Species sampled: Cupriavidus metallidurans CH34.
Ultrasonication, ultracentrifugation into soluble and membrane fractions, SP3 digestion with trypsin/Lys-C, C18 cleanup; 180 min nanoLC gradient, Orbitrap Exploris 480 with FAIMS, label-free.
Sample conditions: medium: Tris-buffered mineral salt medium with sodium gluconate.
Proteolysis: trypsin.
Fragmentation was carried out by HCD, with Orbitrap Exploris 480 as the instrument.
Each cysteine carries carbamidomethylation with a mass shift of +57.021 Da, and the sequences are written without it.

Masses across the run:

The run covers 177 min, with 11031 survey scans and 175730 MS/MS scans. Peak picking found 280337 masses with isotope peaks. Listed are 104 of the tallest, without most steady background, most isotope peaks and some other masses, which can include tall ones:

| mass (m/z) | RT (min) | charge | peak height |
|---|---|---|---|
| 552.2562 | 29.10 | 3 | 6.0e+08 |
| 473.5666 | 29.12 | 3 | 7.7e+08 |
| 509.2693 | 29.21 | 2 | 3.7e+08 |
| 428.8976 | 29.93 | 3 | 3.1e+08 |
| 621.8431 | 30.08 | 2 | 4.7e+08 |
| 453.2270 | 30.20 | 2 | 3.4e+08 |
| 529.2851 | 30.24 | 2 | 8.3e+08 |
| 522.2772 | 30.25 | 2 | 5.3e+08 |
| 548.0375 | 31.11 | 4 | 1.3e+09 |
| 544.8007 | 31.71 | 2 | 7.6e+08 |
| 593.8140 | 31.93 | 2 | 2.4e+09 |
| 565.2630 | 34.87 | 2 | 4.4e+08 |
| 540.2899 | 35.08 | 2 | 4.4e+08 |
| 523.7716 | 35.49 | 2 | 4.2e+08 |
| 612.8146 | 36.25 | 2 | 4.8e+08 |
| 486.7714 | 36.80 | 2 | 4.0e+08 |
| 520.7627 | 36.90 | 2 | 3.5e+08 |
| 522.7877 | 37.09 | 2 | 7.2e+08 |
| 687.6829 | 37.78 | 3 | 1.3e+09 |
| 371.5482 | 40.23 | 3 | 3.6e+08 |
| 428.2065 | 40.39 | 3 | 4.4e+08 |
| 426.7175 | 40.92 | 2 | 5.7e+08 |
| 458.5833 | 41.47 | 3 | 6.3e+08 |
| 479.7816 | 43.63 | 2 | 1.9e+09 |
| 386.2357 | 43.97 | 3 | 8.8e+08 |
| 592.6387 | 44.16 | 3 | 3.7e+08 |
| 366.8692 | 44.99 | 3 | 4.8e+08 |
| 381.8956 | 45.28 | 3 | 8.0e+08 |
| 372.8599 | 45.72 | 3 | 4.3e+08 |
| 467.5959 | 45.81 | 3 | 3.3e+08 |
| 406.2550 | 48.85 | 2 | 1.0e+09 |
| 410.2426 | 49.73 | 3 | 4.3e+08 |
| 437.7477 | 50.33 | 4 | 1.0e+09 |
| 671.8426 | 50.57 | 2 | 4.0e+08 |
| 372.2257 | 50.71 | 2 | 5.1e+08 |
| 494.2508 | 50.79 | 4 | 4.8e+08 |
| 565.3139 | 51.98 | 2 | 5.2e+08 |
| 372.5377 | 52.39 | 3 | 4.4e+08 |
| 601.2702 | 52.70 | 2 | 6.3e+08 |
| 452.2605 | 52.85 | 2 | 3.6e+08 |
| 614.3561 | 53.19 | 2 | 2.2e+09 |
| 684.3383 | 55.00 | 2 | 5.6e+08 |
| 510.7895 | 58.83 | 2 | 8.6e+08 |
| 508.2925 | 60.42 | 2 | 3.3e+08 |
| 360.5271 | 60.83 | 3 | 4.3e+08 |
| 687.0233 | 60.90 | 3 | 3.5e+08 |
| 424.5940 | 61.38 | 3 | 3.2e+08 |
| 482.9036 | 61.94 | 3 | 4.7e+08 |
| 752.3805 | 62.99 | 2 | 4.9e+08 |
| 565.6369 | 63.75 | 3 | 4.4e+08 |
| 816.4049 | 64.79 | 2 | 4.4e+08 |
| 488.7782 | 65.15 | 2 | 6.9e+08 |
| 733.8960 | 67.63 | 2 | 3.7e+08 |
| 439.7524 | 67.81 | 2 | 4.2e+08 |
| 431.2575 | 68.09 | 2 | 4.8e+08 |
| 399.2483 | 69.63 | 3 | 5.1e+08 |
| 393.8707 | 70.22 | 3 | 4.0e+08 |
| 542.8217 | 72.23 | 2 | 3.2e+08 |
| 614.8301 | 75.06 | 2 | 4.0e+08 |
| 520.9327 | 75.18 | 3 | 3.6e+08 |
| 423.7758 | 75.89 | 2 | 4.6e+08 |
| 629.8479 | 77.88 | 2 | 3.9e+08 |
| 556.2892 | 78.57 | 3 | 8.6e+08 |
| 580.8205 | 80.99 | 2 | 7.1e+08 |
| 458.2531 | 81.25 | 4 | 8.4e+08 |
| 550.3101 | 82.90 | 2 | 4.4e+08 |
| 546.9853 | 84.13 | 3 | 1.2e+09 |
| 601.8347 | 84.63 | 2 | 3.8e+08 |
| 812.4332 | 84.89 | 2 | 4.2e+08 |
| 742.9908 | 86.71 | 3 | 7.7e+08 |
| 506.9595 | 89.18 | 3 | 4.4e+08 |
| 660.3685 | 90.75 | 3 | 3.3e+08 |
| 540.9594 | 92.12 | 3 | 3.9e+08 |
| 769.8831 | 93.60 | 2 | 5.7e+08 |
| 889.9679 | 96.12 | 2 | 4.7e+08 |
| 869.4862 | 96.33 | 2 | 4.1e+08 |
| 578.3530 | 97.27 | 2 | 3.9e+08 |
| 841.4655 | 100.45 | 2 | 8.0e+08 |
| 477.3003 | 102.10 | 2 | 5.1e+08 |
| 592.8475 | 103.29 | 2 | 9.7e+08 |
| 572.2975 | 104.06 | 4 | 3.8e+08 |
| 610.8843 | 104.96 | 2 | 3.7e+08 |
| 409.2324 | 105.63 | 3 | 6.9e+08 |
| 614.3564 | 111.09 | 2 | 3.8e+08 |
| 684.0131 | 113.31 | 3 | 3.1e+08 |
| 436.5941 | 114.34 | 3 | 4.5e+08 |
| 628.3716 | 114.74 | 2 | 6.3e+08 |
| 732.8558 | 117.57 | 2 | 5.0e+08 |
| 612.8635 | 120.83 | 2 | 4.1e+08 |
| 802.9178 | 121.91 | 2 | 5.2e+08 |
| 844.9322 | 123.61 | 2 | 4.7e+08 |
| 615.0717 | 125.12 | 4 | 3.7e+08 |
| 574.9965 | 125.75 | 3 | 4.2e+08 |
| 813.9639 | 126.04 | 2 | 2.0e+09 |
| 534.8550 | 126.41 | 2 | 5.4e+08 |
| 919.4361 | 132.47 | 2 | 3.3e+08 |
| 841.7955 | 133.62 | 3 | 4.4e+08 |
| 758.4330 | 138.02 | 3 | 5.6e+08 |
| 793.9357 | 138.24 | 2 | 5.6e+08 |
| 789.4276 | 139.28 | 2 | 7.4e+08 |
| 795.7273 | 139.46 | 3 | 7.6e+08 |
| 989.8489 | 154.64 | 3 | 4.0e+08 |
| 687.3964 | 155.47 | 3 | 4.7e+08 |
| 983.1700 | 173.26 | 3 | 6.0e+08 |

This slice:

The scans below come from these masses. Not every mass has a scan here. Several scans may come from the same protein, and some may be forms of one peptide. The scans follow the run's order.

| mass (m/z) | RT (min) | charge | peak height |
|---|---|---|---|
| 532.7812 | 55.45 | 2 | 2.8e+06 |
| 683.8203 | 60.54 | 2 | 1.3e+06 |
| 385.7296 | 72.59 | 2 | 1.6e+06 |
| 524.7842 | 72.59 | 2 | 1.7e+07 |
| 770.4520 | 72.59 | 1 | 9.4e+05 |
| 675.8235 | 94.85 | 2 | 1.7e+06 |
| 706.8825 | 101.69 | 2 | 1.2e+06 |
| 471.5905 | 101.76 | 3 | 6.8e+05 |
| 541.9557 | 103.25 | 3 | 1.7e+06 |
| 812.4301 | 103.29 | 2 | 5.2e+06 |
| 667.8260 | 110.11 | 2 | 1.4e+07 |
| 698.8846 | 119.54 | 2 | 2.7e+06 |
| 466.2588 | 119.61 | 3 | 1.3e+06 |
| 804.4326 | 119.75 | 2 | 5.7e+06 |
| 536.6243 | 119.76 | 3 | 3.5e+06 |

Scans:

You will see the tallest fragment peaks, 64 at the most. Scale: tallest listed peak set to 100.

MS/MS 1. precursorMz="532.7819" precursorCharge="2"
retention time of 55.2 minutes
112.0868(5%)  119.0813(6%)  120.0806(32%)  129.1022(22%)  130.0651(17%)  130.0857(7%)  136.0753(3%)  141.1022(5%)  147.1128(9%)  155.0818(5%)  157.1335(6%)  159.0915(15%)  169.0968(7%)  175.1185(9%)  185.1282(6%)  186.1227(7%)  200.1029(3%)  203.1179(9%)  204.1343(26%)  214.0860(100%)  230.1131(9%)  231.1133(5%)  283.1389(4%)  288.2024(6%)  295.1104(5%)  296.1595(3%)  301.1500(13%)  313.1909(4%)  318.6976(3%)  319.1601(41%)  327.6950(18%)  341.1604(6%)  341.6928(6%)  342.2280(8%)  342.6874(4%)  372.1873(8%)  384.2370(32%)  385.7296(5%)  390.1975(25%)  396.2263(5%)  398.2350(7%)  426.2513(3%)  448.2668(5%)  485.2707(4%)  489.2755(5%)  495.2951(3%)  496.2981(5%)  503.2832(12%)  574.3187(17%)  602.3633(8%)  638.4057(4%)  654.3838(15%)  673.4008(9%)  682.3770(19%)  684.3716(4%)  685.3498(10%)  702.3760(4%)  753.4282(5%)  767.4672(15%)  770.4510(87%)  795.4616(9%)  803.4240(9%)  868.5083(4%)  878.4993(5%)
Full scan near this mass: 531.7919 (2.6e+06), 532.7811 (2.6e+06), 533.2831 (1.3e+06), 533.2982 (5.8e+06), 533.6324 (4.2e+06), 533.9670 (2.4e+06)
Plausible peptides:
1) FM[Oxidation]PALNVTR (0.99)
Source protein: Acetylornithine aminotransferase (argD, Q1LJE1)
Annotated peaks: 112.0868 imm. R-17 | 120.0806 imm. F | 175.1185 y1 | 231.1133 b2-64 | 295.1104 b2 | 385.7296 y7(2+) | 396.2263 PALN internal | 489.2755 y4 | 495.2951 PALNV internal | 602.3633 y5 | 673.4008 y6 | 753.4282 y7-17 | 770.4510 y7

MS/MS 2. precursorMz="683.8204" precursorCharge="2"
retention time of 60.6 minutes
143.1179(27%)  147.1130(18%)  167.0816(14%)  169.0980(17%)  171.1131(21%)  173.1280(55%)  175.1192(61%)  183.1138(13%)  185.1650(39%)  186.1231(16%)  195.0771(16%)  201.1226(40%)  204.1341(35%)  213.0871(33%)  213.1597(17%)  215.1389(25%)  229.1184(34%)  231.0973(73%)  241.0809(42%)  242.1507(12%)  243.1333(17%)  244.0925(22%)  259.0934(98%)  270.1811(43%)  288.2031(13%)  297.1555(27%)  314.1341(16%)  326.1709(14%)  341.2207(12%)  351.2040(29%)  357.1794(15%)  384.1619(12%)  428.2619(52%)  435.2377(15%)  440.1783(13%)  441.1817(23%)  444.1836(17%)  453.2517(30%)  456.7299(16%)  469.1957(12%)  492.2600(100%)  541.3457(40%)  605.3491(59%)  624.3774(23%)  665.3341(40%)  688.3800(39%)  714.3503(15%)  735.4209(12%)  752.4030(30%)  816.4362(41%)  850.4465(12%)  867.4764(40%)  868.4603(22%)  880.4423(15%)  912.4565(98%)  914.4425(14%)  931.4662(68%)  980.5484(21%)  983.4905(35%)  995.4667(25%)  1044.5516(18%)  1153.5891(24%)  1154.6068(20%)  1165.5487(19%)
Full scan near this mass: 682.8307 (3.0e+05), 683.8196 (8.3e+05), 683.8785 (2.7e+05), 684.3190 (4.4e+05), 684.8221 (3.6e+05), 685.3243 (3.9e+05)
Plausible peptides:
1) EEIDQM[Oxidation]IGM[Oxidation]LR (0.99)
Source protein: Acetylornithine aminotransferase (argD, Q1LJE1)
Annotated peaks: 175.1192 y1 | 231.0973 a2 | 241.0809 b2-18 | 259.0934 b2 | 288.2031 y2 | 357.1794 IDQ internal | 428.2619 y4-64 | 435.2377 y3 | 469.1957 b4-18 | 492.2600 y4 | 541.3457 y5-64 | 605.3491 y5 | 688.3800 y6-64 | 816.4362 y7-64 | 880.4423 y7 | 931.4662 y8-64 | 995.4667 y8 | 1044.5516 y9-64

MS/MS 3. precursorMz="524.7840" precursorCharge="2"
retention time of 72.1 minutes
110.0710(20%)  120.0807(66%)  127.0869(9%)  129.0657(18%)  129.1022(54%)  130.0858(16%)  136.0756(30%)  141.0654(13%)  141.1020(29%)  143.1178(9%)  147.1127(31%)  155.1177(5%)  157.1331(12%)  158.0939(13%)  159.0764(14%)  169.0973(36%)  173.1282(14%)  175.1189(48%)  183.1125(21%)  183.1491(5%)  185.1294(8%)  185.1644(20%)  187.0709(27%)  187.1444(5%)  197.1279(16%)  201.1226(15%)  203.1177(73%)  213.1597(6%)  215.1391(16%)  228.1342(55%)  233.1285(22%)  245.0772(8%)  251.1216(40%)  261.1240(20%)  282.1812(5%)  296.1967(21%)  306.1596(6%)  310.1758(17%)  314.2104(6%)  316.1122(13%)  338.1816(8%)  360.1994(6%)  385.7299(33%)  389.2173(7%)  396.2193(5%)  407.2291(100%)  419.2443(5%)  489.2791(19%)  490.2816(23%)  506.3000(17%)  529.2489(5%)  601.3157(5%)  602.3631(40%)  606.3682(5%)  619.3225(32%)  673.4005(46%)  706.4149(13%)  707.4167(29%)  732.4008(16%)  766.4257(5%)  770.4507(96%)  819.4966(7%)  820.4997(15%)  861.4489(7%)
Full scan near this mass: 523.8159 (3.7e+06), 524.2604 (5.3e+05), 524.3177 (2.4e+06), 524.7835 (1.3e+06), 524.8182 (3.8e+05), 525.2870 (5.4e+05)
Relative to scan 1, the neutral mass is about 16.00 Da lighter. Recurring here: that scan's y1, y4, y5, y6, y7 and y7(2+).
Plausible peptides:
1) FMPALNVTR (0.99)
Source protein: Acetylornithine aminotransferase (argD, Q1LJE1)
Annotated peaks: 120.0807 imm. F | 158.0939 y1-17 | 175.1189 y1 | 251.1216 a2 | 282.1812 PAL internal | 385.7299 y7(2+) | 489.2791 y4 | 602.3631 y5 | 673.4005 y6 | 770.4507 y7
Probable second peptide in the scan: GAVLTVVPYK (2+), giving 129.0657 b2 | 147.1127 y1 | 228.1342 b3 | 310.1758 y2 | 407.2291 y3 | 506.3000 y4 | 706.4149 y6 | 819.4966 y7

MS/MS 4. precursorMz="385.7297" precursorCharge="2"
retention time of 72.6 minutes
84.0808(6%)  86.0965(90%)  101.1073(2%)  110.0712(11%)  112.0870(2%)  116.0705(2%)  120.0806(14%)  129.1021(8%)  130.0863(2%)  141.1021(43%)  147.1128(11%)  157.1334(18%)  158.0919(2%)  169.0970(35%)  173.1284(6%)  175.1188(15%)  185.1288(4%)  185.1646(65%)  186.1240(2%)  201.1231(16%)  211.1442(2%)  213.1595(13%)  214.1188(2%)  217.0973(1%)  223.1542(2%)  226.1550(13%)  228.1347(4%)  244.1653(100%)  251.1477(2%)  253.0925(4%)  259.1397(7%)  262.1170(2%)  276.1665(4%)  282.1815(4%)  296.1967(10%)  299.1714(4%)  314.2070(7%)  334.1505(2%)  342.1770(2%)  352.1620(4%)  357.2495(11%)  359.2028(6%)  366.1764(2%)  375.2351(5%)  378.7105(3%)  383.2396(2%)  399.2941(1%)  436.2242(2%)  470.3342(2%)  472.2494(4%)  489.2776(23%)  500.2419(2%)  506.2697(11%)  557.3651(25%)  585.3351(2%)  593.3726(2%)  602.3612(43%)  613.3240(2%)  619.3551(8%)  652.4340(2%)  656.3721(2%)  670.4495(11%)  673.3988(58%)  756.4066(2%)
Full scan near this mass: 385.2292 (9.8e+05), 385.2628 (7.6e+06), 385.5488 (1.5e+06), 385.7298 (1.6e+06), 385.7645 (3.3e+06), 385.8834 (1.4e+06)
Relative to scan 3, this peptide measures about 278.11 Da lighter. The two peak together, so the shorter may have broken off the longer in the ion source. Shared peaks include that scan's y1, y4, y5 and y6.
Plausible peptides:
1) PALNVTR (0.99)
Source protein: Acetylornithine aminotransferase (argD, Q1LJE1)
Annotated peaks: 86.0965 imm. L/I | 112.0870 imm. R-17 | 141.1021 a2 | 157.1334 AL-28 internal | 158.0919 y1-17 | 169.0970 b2 | 173.1284 VT-28 internal | 175.1188 y1 | 185.1288 AL internal | 186.1240 NV-28 internal | 201.1231 VT internal | 214.1188 NV internal | 228.1347 LN internal | 259.1397 y2-17 | 276.1665 y2 | 282.1815 b3 | 299.1714 ALN internal | 375.2351 y3 | 472.2494 y4-17 | 489.2776 y4 | 585.3351 y5-17 | 602.3612 y5 | 656.3721 y6-17 | 673.3988 y6

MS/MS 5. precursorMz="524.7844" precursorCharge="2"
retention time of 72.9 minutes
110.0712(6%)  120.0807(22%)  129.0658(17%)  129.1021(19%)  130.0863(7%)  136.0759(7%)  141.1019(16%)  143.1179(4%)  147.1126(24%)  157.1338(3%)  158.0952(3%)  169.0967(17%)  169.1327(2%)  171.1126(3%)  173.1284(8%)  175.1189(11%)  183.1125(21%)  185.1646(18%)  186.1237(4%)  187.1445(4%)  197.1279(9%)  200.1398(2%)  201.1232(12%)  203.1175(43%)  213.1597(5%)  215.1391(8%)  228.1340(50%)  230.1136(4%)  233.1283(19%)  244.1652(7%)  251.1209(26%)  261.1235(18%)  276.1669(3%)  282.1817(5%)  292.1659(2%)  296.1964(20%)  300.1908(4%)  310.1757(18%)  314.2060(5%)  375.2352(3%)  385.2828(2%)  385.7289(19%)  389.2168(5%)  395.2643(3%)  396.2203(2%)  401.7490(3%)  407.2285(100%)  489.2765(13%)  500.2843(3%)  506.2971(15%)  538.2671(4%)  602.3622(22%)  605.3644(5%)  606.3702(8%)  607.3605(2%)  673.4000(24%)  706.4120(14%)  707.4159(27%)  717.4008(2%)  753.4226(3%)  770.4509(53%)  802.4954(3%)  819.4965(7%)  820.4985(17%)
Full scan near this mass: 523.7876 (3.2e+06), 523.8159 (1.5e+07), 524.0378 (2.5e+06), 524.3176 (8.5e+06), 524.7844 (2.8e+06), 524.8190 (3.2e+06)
Same precursor as scan 3. Shared peaks include that scan's y1, y4, y5, y6, y7 and y7(2+).
Plausible peptides:
1) FMPALNVTR (0.99)
Source protein: Acetylornithine aminotransferase (argD, Q1LJE1)
Annotated peaks: 120.0807 imm. F | 175.1189 y1 | 251.1209 a2 | 276.1669 y2 | 282.1817 PAL internal | 375.2352 y3 | 385.7289 y7(2+) | 489.2765 y4 | 602.3622 y5 | 673.4000 y6 | 753.4226 y7-17 | 770.4509 y7
Probable second peptide in the scan: GAVLTVVPYK (2+), giving 129.0658 b2 | 147.1126 y1 | 228.1340 b3 | 310.1757 y2 | 407.2285 y3 | 506.2971 y4 | 605.3644 y5 | 706.4120 y6 | 819.4965 y7

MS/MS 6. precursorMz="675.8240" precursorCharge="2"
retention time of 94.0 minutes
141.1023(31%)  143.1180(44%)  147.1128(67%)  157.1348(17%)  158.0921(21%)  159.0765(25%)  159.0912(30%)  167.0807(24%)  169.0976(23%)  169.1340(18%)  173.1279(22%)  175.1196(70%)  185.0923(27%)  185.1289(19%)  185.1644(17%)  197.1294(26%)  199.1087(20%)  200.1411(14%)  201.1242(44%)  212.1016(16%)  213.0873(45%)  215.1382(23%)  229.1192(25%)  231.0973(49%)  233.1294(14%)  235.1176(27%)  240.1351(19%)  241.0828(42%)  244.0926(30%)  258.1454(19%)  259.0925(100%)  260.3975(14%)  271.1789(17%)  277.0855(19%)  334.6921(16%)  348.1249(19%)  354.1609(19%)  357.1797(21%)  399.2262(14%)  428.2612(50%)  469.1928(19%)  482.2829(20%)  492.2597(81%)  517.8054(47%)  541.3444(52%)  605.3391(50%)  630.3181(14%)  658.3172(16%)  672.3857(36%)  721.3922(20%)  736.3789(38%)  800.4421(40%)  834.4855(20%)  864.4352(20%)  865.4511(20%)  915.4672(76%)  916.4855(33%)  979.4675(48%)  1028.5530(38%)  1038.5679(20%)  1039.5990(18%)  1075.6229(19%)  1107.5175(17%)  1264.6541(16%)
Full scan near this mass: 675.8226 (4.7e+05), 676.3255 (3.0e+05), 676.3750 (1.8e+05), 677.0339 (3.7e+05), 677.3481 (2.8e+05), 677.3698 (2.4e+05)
Relative to scan 2, this peptide measures about 15.99 Da lighter. Recurring here: scan 2's b2, y1, y4 and y5. Moved by the same mass: scan 2's y7 to 864.4352, y8 to 979.4675.
Plausible peptides:
1) EEIDQMIGM[Oxidation]LR (0.99)
Source protein: Acetylornithine aminotransferase (argD, Q1LJE1)
Annotated peaks: 158.0921 y1-17 | 175.1196 y1 | 231.0973 a2 | 241.0828 b2-18 | 259.0925 b2 | 271.1789 y2-17 | 354.1609 b3-18 | 428.2612 y4-64 | 469.1928 b4-18 | 492.2597 y4 | 541.3444 y5-64 | 605.3391 y5 | 672.3857 y6-64 | 736.3789 y6 | 800.4421 y7-64 | 864.4352 y7 | 915.4672 y8-64 | 979.4675 y8 | 1028.5530 y9-64

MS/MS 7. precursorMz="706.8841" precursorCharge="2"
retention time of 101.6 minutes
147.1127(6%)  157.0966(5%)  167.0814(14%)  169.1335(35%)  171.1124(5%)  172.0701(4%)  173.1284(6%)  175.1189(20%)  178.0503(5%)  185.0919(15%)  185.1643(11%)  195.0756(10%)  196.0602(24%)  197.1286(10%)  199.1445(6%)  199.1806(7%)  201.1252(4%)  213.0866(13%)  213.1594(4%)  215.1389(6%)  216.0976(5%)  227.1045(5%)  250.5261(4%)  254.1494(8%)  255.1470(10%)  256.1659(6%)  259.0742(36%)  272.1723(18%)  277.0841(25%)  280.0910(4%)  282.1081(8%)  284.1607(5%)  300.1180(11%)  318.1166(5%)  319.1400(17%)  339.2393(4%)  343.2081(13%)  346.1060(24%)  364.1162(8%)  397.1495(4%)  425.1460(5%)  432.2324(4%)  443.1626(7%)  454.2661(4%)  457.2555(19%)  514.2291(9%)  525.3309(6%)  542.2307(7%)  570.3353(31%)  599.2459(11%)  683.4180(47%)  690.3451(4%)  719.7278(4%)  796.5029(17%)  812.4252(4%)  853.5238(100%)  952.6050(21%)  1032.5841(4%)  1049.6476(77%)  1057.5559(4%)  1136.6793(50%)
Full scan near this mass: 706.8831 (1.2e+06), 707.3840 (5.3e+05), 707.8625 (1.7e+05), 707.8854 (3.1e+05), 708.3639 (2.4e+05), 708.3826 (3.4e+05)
Plausible peptides:
1) EM[Oxidation]SPVGLLLNAPR (0.99)
Source protein: Acetylornithine aminotransferase (argD, Q1LJE1)
Annotated peaks: 157.0966 VG internal | 167.0814 SP-18 internal | 169.1335 PV-28 internal | 171.1124 GL internal | 175.1189 y1 | 185.0919 SP internal | 197.1286 PV internal | 213.0866 b2-64 | 254.1494 PVG internal | 255.1470 y2-17 | 259.0742 b2-18 | 272.1723 y2 | 277.0841 b2 | 284.1607 SPV internal | 300.1180 b3-64 | 343.2081 y3 | 346.1060 b3-18 | 364.1162 b3 | 443.1626 b4-18 | 457.2555 y4 | 525.3309 y10(2+) | 542.2307 b5-18 | 570.3353 y5 | 599.2459 b6-18 | 683.4180 y6 | 796.5029 y7 | 853.5238 y8 | 952.6050 y9 | 1049.6476 y10 | 1136.6793 y11

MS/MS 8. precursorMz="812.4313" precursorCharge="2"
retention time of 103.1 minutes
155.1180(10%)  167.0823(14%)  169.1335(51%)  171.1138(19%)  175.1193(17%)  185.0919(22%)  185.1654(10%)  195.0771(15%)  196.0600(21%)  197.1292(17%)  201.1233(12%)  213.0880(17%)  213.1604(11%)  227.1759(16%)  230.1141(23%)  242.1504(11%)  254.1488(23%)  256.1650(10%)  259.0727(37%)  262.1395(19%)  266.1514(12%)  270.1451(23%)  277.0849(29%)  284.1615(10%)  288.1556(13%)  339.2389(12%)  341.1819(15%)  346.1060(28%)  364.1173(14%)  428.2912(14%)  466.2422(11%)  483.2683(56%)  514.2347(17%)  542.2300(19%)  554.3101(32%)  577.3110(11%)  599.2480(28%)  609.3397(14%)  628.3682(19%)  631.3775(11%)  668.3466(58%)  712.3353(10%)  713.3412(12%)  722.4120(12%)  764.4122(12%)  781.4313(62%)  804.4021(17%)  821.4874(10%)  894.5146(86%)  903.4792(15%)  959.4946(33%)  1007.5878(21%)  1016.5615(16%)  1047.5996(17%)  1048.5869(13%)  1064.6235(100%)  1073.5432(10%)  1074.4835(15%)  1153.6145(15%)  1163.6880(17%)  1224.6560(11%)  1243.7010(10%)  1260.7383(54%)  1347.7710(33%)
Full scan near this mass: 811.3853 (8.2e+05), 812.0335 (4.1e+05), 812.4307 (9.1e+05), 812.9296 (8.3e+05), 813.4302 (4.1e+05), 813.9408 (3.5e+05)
Against scan 7, this peptide measures about 211.09 Da heavier. The peaks in common include scan 7's b2 and b3. Shifted by that mass: that scan's y2 to 483.2683 (y4 here), y4 to 668.3466 (y6 here), y5 to 781.4313 (y7 here), y6 to 894.5146 (y8 here), y8 to 1064.6235 (y10 here).
Plausible peptides:
1) EM[Oxidation]SPVGLLLNAPRPN (0.99)
Source protein: Acetylornithine aminotransferase (argD, Q1LJE1)
Annotated peaks: 167.0823 SP-18 internal | 169.1335 PV-28 internal | 171.1138 GL internal | 185.0919 SP internal | 197.1292 PV internal | 213.0880 y2-17 | 227.1759 LL internal | 230.1141 y2 | 254.1488 PVG internal | 259.0727 b2-18 | 266.1514 SPV-18 internal | 277.0849 b2 | 284.1615 SPV internal | 341.1819 SPVG internal | 346.1060 b3-18 | 364.1173 b3 | 466.2422 y4-17 | 483.2683 y4 | 542.2300 b5-18 | 599.2480 b6-18 | 668.3466 y6 | 712.3353 b7-18 | 781.4313 y7 | 894.5146 y8 | 1047.5996 y10-17 | 1064.6235 y10 | 1163.6880 y11 | 1260.7383 y12 | 1347.7710 y13

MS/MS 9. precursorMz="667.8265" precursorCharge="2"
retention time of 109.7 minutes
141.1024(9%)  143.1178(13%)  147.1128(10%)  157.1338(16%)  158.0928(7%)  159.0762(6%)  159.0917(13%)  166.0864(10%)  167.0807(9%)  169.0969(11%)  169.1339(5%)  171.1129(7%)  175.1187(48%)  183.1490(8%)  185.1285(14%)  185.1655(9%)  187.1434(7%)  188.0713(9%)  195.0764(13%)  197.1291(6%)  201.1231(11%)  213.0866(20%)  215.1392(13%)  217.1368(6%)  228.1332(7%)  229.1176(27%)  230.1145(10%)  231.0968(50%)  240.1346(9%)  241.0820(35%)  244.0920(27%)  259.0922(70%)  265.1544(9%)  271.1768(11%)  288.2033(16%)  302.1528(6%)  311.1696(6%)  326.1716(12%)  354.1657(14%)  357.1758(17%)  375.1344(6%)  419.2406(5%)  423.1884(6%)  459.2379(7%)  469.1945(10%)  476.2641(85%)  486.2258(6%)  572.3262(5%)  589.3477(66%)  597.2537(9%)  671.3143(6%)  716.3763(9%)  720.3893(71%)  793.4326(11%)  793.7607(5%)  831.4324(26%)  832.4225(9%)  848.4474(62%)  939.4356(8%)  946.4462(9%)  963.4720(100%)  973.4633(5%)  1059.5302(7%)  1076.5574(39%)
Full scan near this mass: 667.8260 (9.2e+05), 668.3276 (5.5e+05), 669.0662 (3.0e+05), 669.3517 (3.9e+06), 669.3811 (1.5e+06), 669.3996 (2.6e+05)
Relative to scan 6, this peptide measures about 15.99 Da lighter. Shared peaks include scan 6's b2 and y1. Shifted by that mass: that scan's y4 to 476.2641, y5 to 589.3477, y6 to 720.3893, y7 to 848.4474, y8 to 963.4720.
Plausible peptides:
1) EEIDQMIGMLR (0.99)
Source protein: Acetylornithine aminotransferase (argD, Q1LJE1)
Annotated peaks: 143.1178 IG-28 internal | 158.0928 y1-17 | 171.1129 IG internal | 175.1187 y1 | 201.1231 ID-28 internal | 229.1176 ID internal | 231.0968 a2 | 241.0820 b2-18 | 244.0920 DQ internal | 259.0922 b2 | 271.1768 y2-17 | 288.2033 y2 | 302.1528 MIG internal | 354.1657 b3-18 | 357.1758 IDQ internal | 375.1344 DQM internal | 419.2406 y3 | 459.2379 y4-17 | 469.1945 b4-18 | 476.2641 y4 | 572.3262 y5-17 | 589.3477 y5 | 597.2537 b5-18 | 720.3893 y6 | 848.4474 y7 | 946.4462 y8-17 | 963.4720 y8 | 1059.5302 y9-17 | 1076.5574 y9

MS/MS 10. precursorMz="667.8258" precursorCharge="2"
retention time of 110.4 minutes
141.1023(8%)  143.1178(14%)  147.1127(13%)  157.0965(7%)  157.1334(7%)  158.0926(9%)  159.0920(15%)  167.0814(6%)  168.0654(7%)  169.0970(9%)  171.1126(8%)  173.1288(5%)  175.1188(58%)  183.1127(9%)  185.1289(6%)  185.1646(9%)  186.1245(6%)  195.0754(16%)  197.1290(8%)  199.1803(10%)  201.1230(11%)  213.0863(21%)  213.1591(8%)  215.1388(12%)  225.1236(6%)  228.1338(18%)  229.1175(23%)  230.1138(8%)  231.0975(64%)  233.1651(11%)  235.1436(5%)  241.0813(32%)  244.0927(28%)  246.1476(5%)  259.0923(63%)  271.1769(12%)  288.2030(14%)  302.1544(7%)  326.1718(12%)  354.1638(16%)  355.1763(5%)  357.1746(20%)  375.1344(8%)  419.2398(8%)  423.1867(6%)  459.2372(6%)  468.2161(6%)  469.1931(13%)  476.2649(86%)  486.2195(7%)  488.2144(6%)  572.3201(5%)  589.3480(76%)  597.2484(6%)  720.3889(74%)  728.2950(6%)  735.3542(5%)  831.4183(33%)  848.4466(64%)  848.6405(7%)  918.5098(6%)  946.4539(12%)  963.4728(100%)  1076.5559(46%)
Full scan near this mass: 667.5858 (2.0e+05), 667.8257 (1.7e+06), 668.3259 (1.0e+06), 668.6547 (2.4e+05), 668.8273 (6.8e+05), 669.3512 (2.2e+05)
Same precursor as scan 9. Shared peaks include scan 9's y2, y3, y4, y5, y6, y7, y8 and y9.
Plausible peptides:
1) EEIDQMIGMLR (0.99)
Source protein: Acetylornithine aminotransferase (argD, Q1LJE1)
Annotated peaks: 143.1178 IG-28 internal | 158.0926 y1-17 | 171.1126 IG internal | 175.1188 y1 | 201.1230 ID-28 internal | 229.1175 ID internal | 231.0975 a2 | 241.0813 b2-18 | 244.0927 DQ internal | 259.0923 b2 | 271.1769 y2-17 | 288.2030 y2 | 302.1544 MIG internal | 354.1638 b3-18 | 357.1746 IDQ internal | 375.1344 DQM internal | 419.2398 y3 | 459.2372 y4-17 | 469.1931 b4-18 | 476.2649 y4 | 486.2195 EIDQ internal | 488.2144 IDQM internal | 572.3201 y5-17 | 589.3480 y5 | 597.2484 b5-18 | 720.3889 y6 | 728.2950 b6-18 | 831.4183 y7-17 | 848.4466 y7 | 946.4539 y8-17 | 963.4728 y8 | 1076.5559 y9

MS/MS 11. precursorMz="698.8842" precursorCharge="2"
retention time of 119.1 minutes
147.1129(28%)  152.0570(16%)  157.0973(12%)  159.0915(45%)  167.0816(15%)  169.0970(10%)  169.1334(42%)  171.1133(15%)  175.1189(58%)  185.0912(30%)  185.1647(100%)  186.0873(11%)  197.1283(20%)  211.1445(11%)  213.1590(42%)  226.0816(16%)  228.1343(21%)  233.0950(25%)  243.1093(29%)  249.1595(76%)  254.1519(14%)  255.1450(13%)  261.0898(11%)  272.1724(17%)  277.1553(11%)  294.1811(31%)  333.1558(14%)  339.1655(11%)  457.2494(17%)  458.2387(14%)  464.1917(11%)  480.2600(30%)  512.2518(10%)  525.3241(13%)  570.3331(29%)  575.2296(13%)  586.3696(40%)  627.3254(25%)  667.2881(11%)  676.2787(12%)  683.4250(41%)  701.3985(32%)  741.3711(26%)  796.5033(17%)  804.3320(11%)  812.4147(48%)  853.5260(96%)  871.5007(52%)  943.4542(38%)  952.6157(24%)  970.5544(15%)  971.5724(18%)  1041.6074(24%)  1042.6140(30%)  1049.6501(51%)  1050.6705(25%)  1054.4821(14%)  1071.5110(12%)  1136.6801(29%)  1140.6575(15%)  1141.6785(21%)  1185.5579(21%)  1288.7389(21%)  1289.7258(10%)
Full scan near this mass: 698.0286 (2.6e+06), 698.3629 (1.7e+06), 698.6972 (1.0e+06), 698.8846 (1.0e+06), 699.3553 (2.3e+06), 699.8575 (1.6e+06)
Relative to scan 7, the neutral mass is about 16.00 Da lighter. The peaks in common include that scan's y4, y5, y6, y7, y8, y10, y10(2+) and y11. Moved by the same mass: scan 7's b2 to 261.0898.
Plausible peptides:
1) EMSPVGLLLNAPR (0.99)
Source protein: Acetylornithine aminotransferase (argD, Q1LJE1)
Annotated peaks: 175.1189 y1 | 233.0950 a2 | 254.1519 PVG internal | 255.1450 y2-17 | 261.0898 b2 | 272.1724 y2 | 457.2494 y4 | 525.3241 y10(2+) | 570.3331 y5 | 683.4250 y6 | 796.5033 y7 | 853.5260 y8 | 1049.6501 y10 | 1136.6801 y11

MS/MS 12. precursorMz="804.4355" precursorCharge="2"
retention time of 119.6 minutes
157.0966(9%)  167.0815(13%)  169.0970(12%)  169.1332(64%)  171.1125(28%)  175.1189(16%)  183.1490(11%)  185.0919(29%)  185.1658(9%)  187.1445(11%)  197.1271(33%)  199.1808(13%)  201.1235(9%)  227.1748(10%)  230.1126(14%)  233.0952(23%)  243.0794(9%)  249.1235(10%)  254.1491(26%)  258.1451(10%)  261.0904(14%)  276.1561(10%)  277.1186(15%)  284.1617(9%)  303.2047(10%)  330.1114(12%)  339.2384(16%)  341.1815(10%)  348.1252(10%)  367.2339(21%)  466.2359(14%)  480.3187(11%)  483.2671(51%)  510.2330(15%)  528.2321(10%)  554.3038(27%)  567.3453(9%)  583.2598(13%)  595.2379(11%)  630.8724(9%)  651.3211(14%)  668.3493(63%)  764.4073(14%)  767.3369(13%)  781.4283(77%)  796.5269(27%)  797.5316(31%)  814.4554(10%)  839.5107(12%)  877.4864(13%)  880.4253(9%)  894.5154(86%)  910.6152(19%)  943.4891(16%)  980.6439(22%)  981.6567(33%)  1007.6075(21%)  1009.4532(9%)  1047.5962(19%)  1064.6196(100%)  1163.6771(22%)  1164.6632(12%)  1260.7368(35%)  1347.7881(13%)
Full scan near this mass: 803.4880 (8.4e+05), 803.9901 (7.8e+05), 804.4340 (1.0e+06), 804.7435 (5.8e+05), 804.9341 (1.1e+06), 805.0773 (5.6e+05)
Compared with scan 8, this peptide measures about 15.99 Da lighter. The peaks in common include scan 8's y4, y6, y7, y8, y10, y11, y12 and y13. Shifted by that mass: that scan's b2 to 261.0904, b3 to 348.1252.
Plausible peptides:
1) EMSPVGLLLNAPRPN (0.99)
Source protein: Acetylornithine aminotransferase (argD, Q1LJE1)
Annotated peaks: 157.0966 VG internal | 167.0815 SP-18 internal | 169.0970 AP internal | 169.1332 PV-28 internal | 171.1125 GL internal | 185.0919 SP internal | 197.1271 PV internal | 199.1808 LL-28 internal | 227.1748 LL internal | 230.1126 y2 | 233.0952 a2 | 243.0794 b2-18 | 254.1491 PVG internal | 261.0904 b2 | 284.1617 SPV internal | 330.1114 b3-18 | 341.1815 SPVG internal | 348.1252 b3 | 367.2339 PVGL internal | 466.2359 y4-17 | 480.3187 PVGLL internal | 483.2671 y4 | 554.3038 y5 | 583.2598 b6-18 | 630.8724 y12(2+) | 651.3211 y6-17 | 668.3493 y6 | 764.4073 y7-17 | 781.4283 y7 | 877.4864 y8-17 | 894.5154 y8 | 1007.6075 y9 | 1047.5962 y10-17 | 1064.6196 y10 | 1163.6771 y11 | 1260.7368 y12 | 1347.7881 y13

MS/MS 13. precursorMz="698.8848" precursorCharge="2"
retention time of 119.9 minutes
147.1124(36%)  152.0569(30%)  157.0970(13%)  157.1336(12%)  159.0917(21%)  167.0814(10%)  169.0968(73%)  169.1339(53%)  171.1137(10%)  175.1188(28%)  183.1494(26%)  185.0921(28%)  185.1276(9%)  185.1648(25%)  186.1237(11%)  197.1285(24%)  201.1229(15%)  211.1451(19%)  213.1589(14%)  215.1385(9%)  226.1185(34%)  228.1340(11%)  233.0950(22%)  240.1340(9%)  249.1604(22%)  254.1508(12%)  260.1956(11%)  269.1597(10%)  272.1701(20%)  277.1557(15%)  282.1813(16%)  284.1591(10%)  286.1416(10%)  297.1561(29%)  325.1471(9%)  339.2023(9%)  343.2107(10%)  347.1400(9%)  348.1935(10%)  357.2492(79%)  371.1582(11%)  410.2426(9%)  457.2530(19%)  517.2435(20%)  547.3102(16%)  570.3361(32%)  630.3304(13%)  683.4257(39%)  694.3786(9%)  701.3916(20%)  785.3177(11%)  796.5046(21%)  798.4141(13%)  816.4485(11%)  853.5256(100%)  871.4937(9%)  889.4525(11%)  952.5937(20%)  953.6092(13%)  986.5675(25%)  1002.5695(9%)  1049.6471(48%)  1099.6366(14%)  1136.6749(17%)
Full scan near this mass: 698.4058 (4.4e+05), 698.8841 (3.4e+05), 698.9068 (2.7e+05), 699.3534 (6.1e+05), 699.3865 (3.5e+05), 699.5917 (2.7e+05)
The same precursor as scan 11. Recurring here: scan 11's y2, y4, y5, y6, y7, y8, y10 and y11.
Plausible peptides:
1) EMSPVGLLLNAPR (0.99)
Source protein: Acetylornithine aminotransferase (argD, Q1LJE1)
Annotated peaks: 175.1188 y1 | 233.0950 a2 | 254.1508 PVG internal | 272.1701 y2 | 284.1591 SPV internal | 343.2107 y3 | 457.2530 y4 | 570.3361 y5 | 683.4257 y6 | 796.5046 y7 | 853.5256 y8 | 952.5937 y9 | 1049.6471 y10 | 1136.6749 y11

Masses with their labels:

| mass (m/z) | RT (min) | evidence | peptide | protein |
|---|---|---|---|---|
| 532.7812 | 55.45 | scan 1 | FM[Oxidation]PALNVTR | argD |
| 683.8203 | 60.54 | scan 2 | EEIDQM[Oxidation]IGM[Oxidation]LR | argD |
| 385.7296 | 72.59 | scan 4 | PALNVTR | argD |
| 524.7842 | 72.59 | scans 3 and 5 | FMPALNVTR | argD |
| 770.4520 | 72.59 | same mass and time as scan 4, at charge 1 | PALNVTR | argD |
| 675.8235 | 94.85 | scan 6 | EEIDQMIGM[Oxidation]LR | argD |
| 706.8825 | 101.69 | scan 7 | EM[Oxidation]SPVGLLLNAPR | argD |
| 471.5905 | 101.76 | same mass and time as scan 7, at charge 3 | EM[Oxidation]SPVGLLLNAPR | argD |
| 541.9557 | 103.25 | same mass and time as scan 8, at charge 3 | EM[Oxidation]SPVGLLLNAPRPN | argD |
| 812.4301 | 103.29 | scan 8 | EM[Oxidation]SPVGLLLNAPRPN | argD |
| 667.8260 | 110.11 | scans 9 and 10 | EEIDQMIGMLR | argD |
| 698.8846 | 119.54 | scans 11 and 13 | EMSPVGLLLNAPR | argD |
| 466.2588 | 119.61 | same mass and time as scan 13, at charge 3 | EMSPVGLLLNAPR | argD |
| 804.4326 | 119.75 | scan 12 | EMSPVGLLLNAPRPN | argD |
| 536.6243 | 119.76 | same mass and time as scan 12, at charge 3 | EMSPVGLLLNAPRPN | argD |

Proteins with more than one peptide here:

- Scans 1, 2, 3, 4, 5, 6, 7, 8, 9, 10, 11, 12 and 13: 5 peptides of Acetylornithine aminotransferase (argD, Q1LJE1). These scans cover residues 351-365 and 369-388 of its 395 residues.